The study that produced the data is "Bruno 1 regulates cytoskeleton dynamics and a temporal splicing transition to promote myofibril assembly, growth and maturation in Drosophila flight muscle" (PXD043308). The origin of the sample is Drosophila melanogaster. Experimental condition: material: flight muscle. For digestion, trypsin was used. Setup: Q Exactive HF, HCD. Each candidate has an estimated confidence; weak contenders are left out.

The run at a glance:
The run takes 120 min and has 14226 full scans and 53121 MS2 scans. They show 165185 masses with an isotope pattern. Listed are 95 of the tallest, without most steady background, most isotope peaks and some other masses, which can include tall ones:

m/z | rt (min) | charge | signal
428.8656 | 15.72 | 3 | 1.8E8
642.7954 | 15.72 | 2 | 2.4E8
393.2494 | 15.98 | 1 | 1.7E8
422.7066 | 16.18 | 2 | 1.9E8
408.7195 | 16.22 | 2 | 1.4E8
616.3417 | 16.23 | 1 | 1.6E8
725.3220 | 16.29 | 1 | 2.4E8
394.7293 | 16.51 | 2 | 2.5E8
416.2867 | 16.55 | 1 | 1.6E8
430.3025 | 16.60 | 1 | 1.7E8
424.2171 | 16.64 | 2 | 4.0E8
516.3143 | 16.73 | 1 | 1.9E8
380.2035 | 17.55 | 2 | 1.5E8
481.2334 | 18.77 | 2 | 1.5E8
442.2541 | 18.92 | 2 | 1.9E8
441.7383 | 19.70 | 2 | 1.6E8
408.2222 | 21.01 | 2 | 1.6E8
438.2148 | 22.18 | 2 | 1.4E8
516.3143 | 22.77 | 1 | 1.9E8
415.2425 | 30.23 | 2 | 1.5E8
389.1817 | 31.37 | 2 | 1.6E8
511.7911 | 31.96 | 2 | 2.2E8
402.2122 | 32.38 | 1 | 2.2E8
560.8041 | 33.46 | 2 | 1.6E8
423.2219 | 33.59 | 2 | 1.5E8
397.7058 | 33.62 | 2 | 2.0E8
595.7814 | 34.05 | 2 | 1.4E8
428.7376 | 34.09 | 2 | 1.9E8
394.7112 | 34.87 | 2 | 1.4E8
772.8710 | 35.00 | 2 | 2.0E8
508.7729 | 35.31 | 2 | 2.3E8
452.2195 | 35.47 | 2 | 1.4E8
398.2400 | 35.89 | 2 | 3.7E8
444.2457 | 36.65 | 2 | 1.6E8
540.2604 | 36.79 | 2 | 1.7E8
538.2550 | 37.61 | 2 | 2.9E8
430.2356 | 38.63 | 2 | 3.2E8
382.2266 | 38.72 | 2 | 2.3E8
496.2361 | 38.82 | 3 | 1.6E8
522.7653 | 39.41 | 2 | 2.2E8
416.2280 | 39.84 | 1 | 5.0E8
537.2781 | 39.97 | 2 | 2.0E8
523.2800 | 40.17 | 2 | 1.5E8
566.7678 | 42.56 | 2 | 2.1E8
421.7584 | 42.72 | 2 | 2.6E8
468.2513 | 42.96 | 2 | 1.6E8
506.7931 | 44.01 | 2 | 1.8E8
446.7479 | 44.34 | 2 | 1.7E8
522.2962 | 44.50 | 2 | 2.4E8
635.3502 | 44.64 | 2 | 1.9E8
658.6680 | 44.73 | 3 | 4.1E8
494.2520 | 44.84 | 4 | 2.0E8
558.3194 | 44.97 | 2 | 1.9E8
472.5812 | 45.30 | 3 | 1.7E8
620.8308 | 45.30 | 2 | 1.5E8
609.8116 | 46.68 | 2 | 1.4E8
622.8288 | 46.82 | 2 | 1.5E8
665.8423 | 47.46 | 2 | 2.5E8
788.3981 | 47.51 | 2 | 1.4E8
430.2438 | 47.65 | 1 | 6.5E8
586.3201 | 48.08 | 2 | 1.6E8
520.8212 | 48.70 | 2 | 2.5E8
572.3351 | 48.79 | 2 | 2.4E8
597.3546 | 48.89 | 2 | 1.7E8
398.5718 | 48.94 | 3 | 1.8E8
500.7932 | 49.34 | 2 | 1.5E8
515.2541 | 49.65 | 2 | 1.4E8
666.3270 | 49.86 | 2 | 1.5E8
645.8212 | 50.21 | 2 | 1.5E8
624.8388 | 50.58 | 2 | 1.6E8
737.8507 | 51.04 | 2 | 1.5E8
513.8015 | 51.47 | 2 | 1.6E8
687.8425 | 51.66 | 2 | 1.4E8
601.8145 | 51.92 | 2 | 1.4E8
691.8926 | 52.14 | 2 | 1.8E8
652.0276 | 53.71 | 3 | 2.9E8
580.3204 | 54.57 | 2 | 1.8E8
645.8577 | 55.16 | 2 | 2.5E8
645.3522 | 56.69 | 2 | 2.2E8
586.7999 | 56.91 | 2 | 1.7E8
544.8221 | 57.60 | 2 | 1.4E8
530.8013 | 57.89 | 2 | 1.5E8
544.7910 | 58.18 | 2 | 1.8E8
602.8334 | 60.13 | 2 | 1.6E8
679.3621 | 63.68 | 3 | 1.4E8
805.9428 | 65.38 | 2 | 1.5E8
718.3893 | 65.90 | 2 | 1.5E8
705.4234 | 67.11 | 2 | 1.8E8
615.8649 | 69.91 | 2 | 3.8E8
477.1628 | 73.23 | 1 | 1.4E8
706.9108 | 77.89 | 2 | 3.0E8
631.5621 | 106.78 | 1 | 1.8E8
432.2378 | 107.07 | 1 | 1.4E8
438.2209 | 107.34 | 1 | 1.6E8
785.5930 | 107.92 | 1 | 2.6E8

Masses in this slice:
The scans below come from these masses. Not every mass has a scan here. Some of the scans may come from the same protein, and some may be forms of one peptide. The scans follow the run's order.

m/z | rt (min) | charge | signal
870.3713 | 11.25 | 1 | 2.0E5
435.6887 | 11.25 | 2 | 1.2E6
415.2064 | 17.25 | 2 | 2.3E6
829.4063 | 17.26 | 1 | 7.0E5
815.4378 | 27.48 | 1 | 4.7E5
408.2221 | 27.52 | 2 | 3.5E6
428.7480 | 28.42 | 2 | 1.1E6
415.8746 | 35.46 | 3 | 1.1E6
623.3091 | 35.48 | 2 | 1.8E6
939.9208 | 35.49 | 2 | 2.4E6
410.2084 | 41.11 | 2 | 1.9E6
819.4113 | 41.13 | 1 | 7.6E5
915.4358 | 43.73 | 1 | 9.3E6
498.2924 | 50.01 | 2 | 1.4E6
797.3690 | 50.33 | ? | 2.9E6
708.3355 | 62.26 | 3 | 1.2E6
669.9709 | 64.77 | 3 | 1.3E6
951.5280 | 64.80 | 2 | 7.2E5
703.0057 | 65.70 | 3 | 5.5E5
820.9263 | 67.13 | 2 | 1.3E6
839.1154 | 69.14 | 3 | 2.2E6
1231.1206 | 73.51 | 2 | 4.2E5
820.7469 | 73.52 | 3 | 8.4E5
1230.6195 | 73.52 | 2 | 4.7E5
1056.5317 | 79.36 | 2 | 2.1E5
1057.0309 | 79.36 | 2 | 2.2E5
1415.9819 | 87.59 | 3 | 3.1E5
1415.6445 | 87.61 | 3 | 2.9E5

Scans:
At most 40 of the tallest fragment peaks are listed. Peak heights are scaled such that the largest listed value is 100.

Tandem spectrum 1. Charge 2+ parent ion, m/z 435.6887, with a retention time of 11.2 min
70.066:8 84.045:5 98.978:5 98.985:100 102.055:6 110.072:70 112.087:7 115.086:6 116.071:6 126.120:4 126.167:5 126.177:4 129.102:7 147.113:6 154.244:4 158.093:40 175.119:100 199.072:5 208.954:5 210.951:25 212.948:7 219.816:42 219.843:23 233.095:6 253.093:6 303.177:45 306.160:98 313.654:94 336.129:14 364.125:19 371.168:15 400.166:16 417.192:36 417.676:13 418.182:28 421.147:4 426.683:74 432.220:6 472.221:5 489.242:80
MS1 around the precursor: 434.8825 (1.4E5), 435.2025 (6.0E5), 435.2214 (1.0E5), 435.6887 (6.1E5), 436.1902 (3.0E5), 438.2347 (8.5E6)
Candidates, best first:
1. EDHGEQR: 0.99
Annotated peaks: {"y1": 175.119, "y5²⁺": 313.654, "y4": 489.242, "prec-H2O²⁺": 426.683, "Imm-H": 110.072, "y2": 303.177, "y1-NH3": 158.093, "b3-H2O": 364.125, "y6²⁺": 371.168, "Imm-R-NH3": 112.087, "y3": 432.220, "a1": 102.055, "internal-DH": 253.093, "Imm-E-H2O": 84.045, "b4-H2O": 421.147}

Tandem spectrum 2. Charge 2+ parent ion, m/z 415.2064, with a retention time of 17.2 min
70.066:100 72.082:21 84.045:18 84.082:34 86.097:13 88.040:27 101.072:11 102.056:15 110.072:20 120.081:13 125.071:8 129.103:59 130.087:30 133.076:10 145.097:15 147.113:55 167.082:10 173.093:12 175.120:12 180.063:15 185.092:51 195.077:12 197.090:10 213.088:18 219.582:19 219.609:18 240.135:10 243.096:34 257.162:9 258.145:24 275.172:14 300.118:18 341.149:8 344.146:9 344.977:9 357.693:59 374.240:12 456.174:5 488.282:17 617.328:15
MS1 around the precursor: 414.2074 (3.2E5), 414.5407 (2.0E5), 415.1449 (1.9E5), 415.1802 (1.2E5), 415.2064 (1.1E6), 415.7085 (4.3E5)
Candidates, best first:
1. DPENVQK: 0.99
Annotated peaks: {"Imm-P": 70.066, "y1-H2O": 129.103, "y6²⁺": 357.693, "y1": 147.113, "a2": 185.092, "Imm-K-NH3": 84.082, "y1-NH3": 130.087, "a1": 88.040, "y2-NH3": 258.145, "Imm-V": 72.082, "b2": 213.088, "Imm-E-H2O": 84.045, "y4": 488.282, "y5": 617.328, "Imm-E": 102.056, "y2": 275.172, "b2-H2O": 195.077, "y3": 374.240, "Imm-Q": 101.072, "y2-H2O": 257.162, "internal-PEN": 341.149, "b4": 456.174}

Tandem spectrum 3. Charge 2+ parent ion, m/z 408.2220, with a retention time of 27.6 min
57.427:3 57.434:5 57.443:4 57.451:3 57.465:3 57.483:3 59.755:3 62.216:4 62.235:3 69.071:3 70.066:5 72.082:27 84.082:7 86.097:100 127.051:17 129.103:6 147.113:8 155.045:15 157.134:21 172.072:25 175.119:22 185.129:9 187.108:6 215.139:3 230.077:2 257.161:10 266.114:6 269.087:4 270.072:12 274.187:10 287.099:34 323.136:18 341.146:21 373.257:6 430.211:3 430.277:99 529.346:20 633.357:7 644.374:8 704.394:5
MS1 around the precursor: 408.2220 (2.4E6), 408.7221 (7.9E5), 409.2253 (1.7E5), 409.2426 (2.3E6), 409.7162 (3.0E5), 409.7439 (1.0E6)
Candidates, best first:
1. GNDVGVVR: 0.99
Annotated peaks: {"y4": 430.277, "b3": 287.099, "Imm-V": 72.082, "b2": 172.072, "y1": 175.119, "y5": 529.346, "b2-NH3": 155.045, "b3-NH3": 270.072, "y2": 274.187, "y2-NH3": 257.161, "y6": 644.374, "y3": 373.257, "b3-H2O": 269.087, "internal-ND": 230.077}

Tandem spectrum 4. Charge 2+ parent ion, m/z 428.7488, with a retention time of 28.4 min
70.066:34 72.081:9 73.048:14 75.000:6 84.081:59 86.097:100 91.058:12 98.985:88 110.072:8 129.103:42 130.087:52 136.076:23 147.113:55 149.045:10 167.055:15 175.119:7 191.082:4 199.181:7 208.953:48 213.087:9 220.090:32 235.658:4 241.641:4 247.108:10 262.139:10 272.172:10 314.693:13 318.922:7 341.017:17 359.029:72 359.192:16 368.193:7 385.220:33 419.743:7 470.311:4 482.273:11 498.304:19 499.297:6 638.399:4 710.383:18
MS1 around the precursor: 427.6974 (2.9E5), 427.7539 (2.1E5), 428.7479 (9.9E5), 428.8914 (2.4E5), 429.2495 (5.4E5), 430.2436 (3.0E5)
Candidates, best first:
1. LDRIPDK: 0.99
Annotated peaks: {"Imm-L/I": 86.097, "Imm-K-NH3": 84.081, "y1": 147.113, "y1-NH3": 130.087, "y1-H2O": 129.103, "Imm-P": 70.066, "b3": 385.220, "b4": 498.304, "b6": 710.383, "y3": 359.192, "y5²⁺": 314.693, "internal-DRIP": 482.273, "y2": 262.139, "prec-H2O²⁺": 419.743, "b3-NH3": 368.193, "a4": 470.311}

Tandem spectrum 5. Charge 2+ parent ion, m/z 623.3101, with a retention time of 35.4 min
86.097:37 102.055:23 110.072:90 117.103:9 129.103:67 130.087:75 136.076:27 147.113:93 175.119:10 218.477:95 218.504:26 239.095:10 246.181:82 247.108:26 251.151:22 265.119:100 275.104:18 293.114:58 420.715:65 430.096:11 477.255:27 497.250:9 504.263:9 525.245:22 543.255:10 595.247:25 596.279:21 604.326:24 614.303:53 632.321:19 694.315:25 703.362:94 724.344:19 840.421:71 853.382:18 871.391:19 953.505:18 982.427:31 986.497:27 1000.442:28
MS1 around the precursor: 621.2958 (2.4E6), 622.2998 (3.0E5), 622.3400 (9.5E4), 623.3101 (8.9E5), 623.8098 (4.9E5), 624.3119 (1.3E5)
Candidates, best first:
1. EYLHAQEEVK: 0.99
Annotated peaks: {"a2": 265.119, "y6": 703.362, "y1": 147.113, "Imm-H": 110.072, "y2": 246.181, "y1-NH3": 130.087, "y7": 840.421, "y1-H2O": 129.103, "y7²⁺": 420.715, "b2": 293.114, "b5": 614.303, "Imm-L/I": 86.097, "b8-H2O": 982.427, "b8": 1000.442, "Imm-Y": 136.076, "y8²⁺": 477.255, "a1": 102.055, "b4-H2O": 525.245, "internal-LH": 251.151, "b5-H2O": 596.279, "b7": 871.391, "y5": 632.321, "b6-H2O": 724.344, "y8": 953.505, "b7-H2O": 853.382, "b2-H2O": 275.104, "b4": 543.255, "y4": 504.263}

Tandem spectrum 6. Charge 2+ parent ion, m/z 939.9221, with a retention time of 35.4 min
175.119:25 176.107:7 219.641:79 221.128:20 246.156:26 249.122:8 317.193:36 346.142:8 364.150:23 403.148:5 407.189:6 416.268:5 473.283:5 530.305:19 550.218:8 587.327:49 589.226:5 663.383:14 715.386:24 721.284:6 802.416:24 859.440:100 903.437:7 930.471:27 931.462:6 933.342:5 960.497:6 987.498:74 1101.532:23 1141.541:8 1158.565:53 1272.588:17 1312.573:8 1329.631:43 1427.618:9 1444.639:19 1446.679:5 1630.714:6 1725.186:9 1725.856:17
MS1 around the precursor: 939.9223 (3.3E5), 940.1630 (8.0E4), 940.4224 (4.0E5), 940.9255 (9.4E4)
Candidates, best first:
1. FTDADGNGNGAGSQGGGVAAR: 0.99
Annotated peaks: {"y10": 859.440, "y12": 987.498, "y14": 1158.565, "y7": 587.327, "y16": 1329.631, "y3": 317.193, "y11": 930.471, "y2": 246.156, "y1": 175.119, "y9": 802.416, "y8": 715.386, "y13": 1101.532, "b3": 364.150, "a2": 221.128, "y6": 530.305, "y17": 1444.639, "y15": 1272.588, "y17-NH3": 1427.618, "b2": 249.122, "b5": 550.218, "b3-H2O": 346.142, "y14-NH3": 1141.541, "b7": 721.284, "y19": 1630.714, "internal-TDAD": 403.148, "y5": 473.283, "b6-H2O": 589.226}

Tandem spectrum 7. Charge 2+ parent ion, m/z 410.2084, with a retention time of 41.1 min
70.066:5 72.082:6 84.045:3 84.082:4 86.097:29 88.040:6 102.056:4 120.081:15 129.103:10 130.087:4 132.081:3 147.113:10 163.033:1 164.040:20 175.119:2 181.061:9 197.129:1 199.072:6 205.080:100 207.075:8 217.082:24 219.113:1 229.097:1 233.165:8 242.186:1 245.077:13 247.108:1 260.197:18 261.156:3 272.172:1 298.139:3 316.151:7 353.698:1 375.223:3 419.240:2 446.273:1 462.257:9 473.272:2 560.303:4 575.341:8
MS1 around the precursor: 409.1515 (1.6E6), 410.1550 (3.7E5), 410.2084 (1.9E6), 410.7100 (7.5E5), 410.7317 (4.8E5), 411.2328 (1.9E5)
Candidates, best first:
1. DELSDLK: 0.99
Annotated peaks: {"Imm-L/I": 86.097, "a2": 217.082, "y2": 260.197, "b2": 245.077, "y1-H2O": 129.103, "y1": 147.113, "y4": 462.257, "y5": 575.341, "internal-LSD": 316.151, "a1": 88.040, "y1-NH3": 130.087, "Imm-K-NH3": 84.082, "Imm-E": 102.056, "Imm-E-H2O": 84.045, "internal-LSD-H2O": 298.139, "y3": 375.223, "y2-H2O": 242.186}

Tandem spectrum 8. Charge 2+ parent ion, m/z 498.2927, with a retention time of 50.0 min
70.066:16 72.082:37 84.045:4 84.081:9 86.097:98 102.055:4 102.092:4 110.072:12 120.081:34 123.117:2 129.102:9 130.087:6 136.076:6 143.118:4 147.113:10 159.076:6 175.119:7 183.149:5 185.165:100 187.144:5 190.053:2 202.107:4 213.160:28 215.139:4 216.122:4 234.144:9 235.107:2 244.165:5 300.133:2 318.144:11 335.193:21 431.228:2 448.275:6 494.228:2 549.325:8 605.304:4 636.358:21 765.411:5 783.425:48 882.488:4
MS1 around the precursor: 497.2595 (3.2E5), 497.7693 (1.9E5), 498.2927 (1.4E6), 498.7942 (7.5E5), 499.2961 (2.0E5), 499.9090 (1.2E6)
Candidates, best first:
1. LVFSTITSK: 0.99
Annotated peaks: {"a2": 185.165, "Imm-L/I": 86.097, "y7": 783.425, "Imm-V": 72.082, "Imm-F": 120.081, "b2": 213.160, "y3": 335.193, "y6": 636.358, "y1": 147.113, "Imm-K-NH3": 84.081, "y2": 234.144, "y1-H2O": 129.102, "y5": 549.325, "y1-NH3": 130.087, "y4": 448.275, "internal-TI-CO": 187.144, "y7-H2O": 765.411, "internal-TI": 215.139, "y8": 882.488, "internal-FS": 235.107}

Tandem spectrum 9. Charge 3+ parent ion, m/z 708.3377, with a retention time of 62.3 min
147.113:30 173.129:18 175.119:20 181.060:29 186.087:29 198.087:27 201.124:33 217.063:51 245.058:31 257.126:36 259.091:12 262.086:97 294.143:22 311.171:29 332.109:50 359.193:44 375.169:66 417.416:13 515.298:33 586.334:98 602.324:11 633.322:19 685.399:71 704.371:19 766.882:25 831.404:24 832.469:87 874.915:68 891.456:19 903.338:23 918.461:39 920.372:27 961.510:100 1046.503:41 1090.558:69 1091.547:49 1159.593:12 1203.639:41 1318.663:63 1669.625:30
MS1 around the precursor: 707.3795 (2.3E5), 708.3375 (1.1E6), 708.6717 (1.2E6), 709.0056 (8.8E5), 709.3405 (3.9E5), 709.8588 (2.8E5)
Candidates, best first:
1. M[Oxidation]NLSEDVDLEEFVARPDK: 0.99
Annotated peaks: {"y8": 961.510, "y5": 586.334, "b2": 262.086, "y7": 832.469, "y6": 685.399, "y9": 1090.558, "y15²⁺": 874.915, "b3": 375.169, "y11": 1318.663, "internal-SED": 332.109, "y3": 359.193, "y10": 1203.639, "y4": 515.298, "internal-LS": 201.124, "b2-NH3": 245.058, "y1": 147.113, "b3-CH4SO": 311.171, "b8": 920.372, "b2-CH4SO": 198.087, "y13²⁺": 766.882, "y14²⁺": 831.404, "b8-NH3": 903.338, "internal-LS-CO": 173.129, "internal-EE": 259.091, "y10²⁺": 602.324}

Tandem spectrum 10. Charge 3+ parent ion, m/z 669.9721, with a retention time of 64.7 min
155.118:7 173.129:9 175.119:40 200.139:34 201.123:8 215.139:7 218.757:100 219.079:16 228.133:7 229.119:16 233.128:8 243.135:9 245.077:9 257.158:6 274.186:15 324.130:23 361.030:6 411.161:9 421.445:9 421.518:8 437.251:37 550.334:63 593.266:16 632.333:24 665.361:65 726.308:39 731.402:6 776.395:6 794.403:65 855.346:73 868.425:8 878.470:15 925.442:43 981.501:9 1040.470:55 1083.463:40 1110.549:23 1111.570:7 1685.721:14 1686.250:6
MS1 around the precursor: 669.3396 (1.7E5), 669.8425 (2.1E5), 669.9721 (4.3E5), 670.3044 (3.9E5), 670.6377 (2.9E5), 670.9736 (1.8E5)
Candidates, best first:
1. DAHSSLDELDMEDLYVR: 0.99
Annotated peaks: {"b8": 855.346, "y5": 665.361, "y6": 794.403, "y4": 550.334, "y8": 1040.470, "y7": 925.442, "y1": 175.119, "b10": 1083.463, "b7": 726.308, "y3": 437.251, "b3": 324.130, "b6-H2O": 593.266, "internal-LD": 229.119, "y2": 274.186, "internal-DE": 245.077, "b4": 411.161, "internal-SL-CO": 173.129, "internal-EL": 243.135, "internal-SL": 201.123, "internal-EL-CO": 215.139, "y2-NH3": 257.158, "y6-H2O": 776.395}

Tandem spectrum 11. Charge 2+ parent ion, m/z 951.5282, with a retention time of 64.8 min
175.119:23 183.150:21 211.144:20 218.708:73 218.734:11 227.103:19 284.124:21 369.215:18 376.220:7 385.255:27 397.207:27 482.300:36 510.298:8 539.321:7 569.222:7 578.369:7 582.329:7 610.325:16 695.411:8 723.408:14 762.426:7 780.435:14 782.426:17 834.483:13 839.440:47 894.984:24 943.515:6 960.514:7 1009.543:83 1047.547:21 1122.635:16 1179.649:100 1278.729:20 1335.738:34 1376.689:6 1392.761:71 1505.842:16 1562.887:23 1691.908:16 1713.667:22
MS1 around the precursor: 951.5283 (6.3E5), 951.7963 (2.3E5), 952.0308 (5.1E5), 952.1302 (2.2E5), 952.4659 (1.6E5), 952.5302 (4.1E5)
Candidates, best first:
1. LPEGLGGVGIGLGPNGEPLR: 0.99
Annotated peaks: {"y12": 1179.649, "y10": 1009.543, "y15": 1392.761, "y8": 839.440, "a5": 482.300, "y14": 1335.738, "y3": 385.255, "b4": 397.207, "y19²⁺": 894.984, "y1": 175.119, "y17": 1562.887, "a2": 183.150, "internal-PEG": 284.124, "y13": 1278.729, "b2": 211.144, "internal-PE": 227.103, "a4": 369.215, "y7": 782.426, "y18": 1691.908, "y11": 1122.635, "y16": 1505.842, "b9": 780.435, "b8": 723.408, "b5": 510.298, "a8": 695.411, "b9-H2O": 762.426}

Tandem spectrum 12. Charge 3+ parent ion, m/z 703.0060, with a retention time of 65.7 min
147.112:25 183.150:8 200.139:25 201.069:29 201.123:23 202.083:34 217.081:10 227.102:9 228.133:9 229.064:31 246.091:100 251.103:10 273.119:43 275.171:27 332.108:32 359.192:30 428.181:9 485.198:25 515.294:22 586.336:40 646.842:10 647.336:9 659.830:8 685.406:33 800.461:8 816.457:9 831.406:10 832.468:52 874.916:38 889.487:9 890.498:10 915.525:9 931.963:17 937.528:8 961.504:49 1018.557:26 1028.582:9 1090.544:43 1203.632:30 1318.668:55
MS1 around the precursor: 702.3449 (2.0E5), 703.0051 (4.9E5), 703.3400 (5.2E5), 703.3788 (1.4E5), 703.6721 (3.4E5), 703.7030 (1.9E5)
Against scan 9, this peptide measures about 16.00 Da lighter. Shared peaks include that scan's y5, y6, y7, y8, y9, y10, y11 and y14²⁺. Shifted by that mass: scan 9's b2 to 246.091.
Candidates, best first:
1. MNLSEDVDLEEFVARPDK: 0.99
Annotated peaks: {"b2": 246.091, "y11": 1318.668, "y7": 832.468, "y8": 961.504, "y9": 1090.544, "y5": 586.336, "b15²⁺": 874.916, "y6": 685.406, "internal-SED": 332.108, "b2-NH3": 229.064, "y3": 359.192, "y10": 1203.632, "y1": 147.112, "internal-NL-CO": 200.139, "internal-LS": 201.123, "y4": 515.294, "internal-SE": 217.081, "y14²⁺": 831.406, "internal-NL": 228.133, "y11²⁺": 659.830}

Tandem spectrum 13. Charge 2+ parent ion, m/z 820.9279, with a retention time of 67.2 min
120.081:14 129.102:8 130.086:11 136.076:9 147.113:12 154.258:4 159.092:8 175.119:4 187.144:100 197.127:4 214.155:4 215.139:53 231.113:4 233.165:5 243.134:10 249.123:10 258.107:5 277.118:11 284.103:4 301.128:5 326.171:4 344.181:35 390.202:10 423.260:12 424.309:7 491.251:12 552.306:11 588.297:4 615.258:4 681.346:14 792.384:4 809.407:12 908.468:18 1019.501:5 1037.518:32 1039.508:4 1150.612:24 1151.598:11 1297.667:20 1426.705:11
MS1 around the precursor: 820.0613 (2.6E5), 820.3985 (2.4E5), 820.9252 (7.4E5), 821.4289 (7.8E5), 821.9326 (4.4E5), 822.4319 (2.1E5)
Candidates, best first:
1. TLEFIEVQEEYIK: 0.99
Annotated peaks: {"a2": 187.144, "b2": 215.139, "b3": 344.181, "y8": 1037.518, "y9": 1150.612, "y10": 1297.667, "y7": 908.468, "Imm-F": 120.081, "y5": 681.346, "y3": 423.260, "b4": 491.251, "y1": 147.113, "y6": 809.407, "internal-EF": 277.118, "y4": 552.306, "y11": 1426.705, "y1-NH3": 130.086, "internal-LE": 243.134, "internal-EF-CO": 249.123, "internal-LEF": 390.202, "Imm-Y": 136.076, "y1-H2O": 129.102, "y8-H2O": 1019.501, "internal-QE": 258.107, "b3-H2O": 326.171, "b2-H2O": 197.127, "y6-NH3": 792.384}

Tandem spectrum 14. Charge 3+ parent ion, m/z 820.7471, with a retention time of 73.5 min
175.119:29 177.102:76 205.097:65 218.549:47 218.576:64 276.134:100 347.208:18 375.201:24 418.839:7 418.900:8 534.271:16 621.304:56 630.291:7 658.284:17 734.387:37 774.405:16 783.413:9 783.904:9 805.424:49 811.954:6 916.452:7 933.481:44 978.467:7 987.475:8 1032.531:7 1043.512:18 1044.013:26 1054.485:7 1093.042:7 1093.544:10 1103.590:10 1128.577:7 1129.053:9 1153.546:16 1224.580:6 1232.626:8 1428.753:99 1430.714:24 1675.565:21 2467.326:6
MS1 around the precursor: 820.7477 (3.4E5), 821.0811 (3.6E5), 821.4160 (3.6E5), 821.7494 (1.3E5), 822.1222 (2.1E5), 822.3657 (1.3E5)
Candidates, best first:
1. GFAVIEYDHPVEAVQAISMLDR: 0.99
Annotated peaks: {"b3": 276.134, "y13": 1428.753, "a2": 177.102, "b2": 205.097, "y5": 621.304, "y7": 805.424, "y8": 933.481, "y6": 734.387, "y1": 175.119, "y18²⁺ iso1": 1044.013, "b4": 375.201, "y18²⁺": 1043.512, "a4": 347.208, "y14-H2O²⁺": 774.405, "y4": 534.271, "y19²⁺ iso1": 1093.544, "y10": 1103.590, "y14²⁺": 783.413, "y11": 1232.626, "y17-NH3²⁺": 978.467, "y8-NH3": 916.452, "y20²⁺": 1128.577, "y19²⁺": 1093.042}

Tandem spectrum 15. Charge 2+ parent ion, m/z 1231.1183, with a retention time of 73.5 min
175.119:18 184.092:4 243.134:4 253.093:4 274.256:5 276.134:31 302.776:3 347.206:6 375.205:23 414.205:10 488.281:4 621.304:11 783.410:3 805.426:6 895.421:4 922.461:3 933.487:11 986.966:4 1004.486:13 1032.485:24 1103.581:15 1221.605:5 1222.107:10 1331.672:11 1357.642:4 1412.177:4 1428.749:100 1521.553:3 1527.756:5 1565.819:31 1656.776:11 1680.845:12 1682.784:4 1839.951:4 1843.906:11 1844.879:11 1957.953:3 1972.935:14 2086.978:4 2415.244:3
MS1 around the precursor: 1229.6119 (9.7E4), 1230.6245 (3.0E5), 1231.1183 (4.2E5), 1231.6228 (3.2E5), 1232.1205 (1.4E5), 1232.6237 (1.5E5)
Candidates, best first:
1. GFAVIEYDHPVEAVQAISMLDR picked at isotope +1: 0.99
Annotated peaks: {"y13": 1428.749, "y14": 1565.819, "b3": 276.134, "b9": 1032.485, "b4": 375.205, "y1": 175.119, "y10": 1103.581, "y17": 1972.935, "a9": 1004.486, "y15": 1680.845, "y16": 1843.906, "y5": 621.304, "y8": 933.487, "prec-NH3²⁺": 1222.107, "a4": 347.206, "y7": 805.426, "prec-H2O²⁺": 1221.605, "b14": 1527.756, "b5": 488.281, "b12": 1357.642, "internal-IE": 243.134, "y17²⁺": 986.966, "b17": 1839.951, "internal-DH": 253.093, "b8": 895.421, "y14²⁺": 783.410, "y16²⁺": 922.461}

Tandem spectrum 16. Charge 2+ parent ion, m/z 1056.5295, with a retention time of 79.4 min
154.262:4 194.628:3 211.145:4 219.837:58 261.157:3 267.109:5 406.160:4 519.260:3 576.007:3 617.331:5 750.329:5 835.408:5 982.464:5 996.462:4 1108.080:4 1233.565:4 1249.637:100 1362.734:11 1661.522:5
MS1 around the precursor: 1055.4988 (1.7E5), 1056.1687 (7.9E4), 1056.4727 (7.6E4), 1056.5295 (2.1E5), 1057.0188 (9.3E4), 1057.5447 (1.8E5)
Candidates, best first:
1. GLSSFEELPGLFNMSNITR: 0.60
Annotated peaks: {"y11": 1249.637, "y12": 1362.734, "b7": 750.329, "y8": 982.464, "y7": 835.408, "internal-LP": 211.145, "internal-FEE": 406.160, "internal-LF": 261.157}

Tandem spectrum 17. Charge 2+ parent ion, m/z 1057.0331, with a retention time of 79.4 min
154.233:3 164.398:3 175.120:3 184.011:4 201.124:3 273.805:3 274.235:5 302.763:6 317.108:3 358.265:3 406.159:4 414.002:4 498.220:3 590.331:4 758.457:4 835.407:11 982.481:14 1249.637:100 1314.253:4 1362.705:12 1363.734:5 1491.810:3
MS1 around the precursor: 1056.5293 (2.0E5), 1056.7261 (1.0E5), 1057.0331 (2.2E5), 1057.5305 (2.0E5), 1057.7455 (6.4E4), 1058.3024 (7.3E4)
Candidates, best first:
1. GLSSFEELPGLFNMSNITR picked at isotope +1: 0.90
Annotated peaks: {"y11": 1249.637, "y8": 982.481, "y12": 1362.705, "y7": 835.407, "y5": 590.331, "internal-FEE": 406.159, "y1": 175.120, "internal-LS": 201.124}

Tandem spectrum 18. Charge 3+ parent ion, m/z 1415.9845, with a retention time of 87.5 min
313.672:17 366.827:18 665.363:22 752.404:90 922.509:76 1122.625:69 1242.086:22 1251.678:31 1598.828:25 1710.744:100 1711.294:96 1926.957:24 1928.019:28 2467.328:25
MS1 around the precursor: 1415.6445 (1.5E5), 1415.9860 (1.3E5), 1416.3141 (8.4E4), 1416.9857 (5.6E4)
Candidates, best first:
1. NNFNMM[Oxidation]SNDYNNSSNYNLYGLSASFLESLGISGPLHNK picked at isotope +3: 0.25
2. NNFNM[Oxidation]MSNDYNNSSNYNLYGLSASFLESLGISGPLHNK picked at isotope +3: 0.25
The site of the modification is ambiguous.
Annotated peaks, assuming the first: {"y7": 752.404, "y9": 922.509, "y11": 1122.625, "y12": 1251.678, "y15": 1598.828, "y6": 665.363}

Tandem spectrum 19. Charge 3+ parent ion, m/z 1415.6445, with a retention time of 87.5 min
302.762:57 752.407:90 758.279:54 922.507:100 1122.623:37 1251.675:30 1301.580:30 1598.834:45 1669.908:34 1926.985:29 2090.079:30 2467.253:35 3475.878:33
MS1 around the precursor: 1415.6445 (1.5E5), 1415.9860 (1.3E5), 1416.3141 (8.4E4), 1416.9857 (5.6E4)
Candidates, best first:
1. NNFNMM[Oxidation]SNDYNNSSNYNLYGLSASFLESLGISGPLHNK picked at isotope +2: 0.20
2. NNFNM[Oxidation]MSNDYNNSSNYNLYGLSASFLESLGISGPLHNK picked at isotope +2: 0.20
The site of the modification is ambiguous.
Annotated peaks, assuming the first: {"y9": 922.507, "y7": 752.407, "y15": 1598.834, "y11": 1122.623, "y16": 1669.908, "y20": 2090.079, "y12": 1251.675}

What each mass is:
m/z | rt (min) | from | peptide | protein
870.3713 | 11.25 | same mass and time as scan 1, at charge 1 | EDHGEQR | rump
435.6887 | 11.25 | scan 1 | EDHGEQR | rump
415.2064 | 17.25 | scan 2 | DPENVQK | rump
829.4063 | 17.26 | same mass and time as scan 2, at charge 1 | DPENVQK | rump
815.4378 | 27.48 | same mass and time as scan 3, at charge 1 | GNDVGVVR | rump
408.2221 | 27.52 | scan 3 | GNDVGVVR | rump
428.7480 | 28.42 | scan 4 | LDRIPDK | rump
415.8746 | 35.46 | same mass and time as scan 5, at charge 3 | EYLHAQEEVK | 26S proteasome regulatory subunit 6B (E1UIA5)
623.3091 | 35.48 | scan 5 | EYLHAQEEVK | 26S proteasome regulatory subunit 6B (E1UIA5)
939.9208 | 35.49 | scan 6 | FTDADGNGNGAGSQGGGVAAR | rump
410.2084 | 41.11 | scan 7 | DELSDLK | 26S proteasome regulatory subunit 6B (E1UIA5)
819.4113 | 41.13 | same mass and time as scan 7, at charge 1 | DELSDLK | 26S proteasome regulatory subunit 6B (E1UIA5)
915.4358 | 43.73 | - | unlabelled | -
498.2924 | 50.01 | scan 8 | LVFSTITSK | 26S proteasome regulatory subunit 6B (E1UIA5)
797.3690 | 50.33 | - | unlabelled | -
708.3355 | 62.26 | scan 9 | M[Oxidation]NLSEDVDLEEFVARPDK | 26S proteasome regulatory subunit 6B (E1UIA5)
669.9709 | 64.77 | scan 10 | DAHSSLDELDMEDLYVR | 26S proteasome regulatory subunit 6B (E1UIA5)
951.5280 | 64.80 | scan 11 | LPEGLGGVGIGLGPNGEPLR | rump
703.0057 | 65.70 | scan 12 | MNLSEDVDLEEFVARPDK | 26S proteasome regulatory subunit 6B (E1UIA5)
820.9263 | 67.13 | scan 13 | TLEFIEVQEEYIK | 26S proteasome regulatory subunit 6B (E1UIA5)
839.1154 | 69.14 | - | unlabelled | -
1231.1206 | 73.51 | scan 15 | GFAVIEYDHPVEAVQAISMLDR picked at isotope +1 | rump
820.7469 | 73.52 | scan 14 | GFAVIEYDHPVEAVQAISMLDR | rump
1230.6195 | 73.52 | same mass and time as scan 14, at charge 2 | GFAVIEYDHPVEAVQAISMLDR | rump
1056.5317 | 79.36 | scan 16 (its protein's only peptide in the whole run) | GLSSFEELPGLFNMSNITR (uncertain) | ics, if the peptide is right (rests on one peptide)
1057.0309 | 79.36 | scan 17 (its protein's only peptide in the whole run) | GLSSFEELPGLFNMSNITR picked at isotope +1 | ics (rests on one peptide)
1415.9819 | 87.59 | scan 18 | NNFNMM[Oxidation]SNDYNNSSNYNLYGLSASFLESLGISGPLHNK picked at isotope +3 (only a guess) | rump, if the peptide is right
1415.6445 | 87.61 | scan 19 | NNFNMM[Oxidation]SNDYNNSSNYNLYGLSASFLESLGISGPLHNK picked at isotope +2 (only a guess) | rump, if the peptide is right

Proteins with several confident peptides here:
- Scans 1, 2, 3, 4, 6, 11, 14 and 15: 7 peptides of FI21236p1 (rump, Q9VHC7). These scans cover residues 28-48, 107-113, 132-138, 273-294, 306-312, 318-337 and 596-603 of its 632 residues. Scans 18 and 19 may belong here too.
- Scans 5, 7, 8, 9, 10, 12 and 13: 6 peptides of 26S proteasome regulatory subunit 6B (CG16916, E1UIA5). These scans cover residues 13-19, 22-38, 45-57, 66-75 and 338-364 of its 413 residues.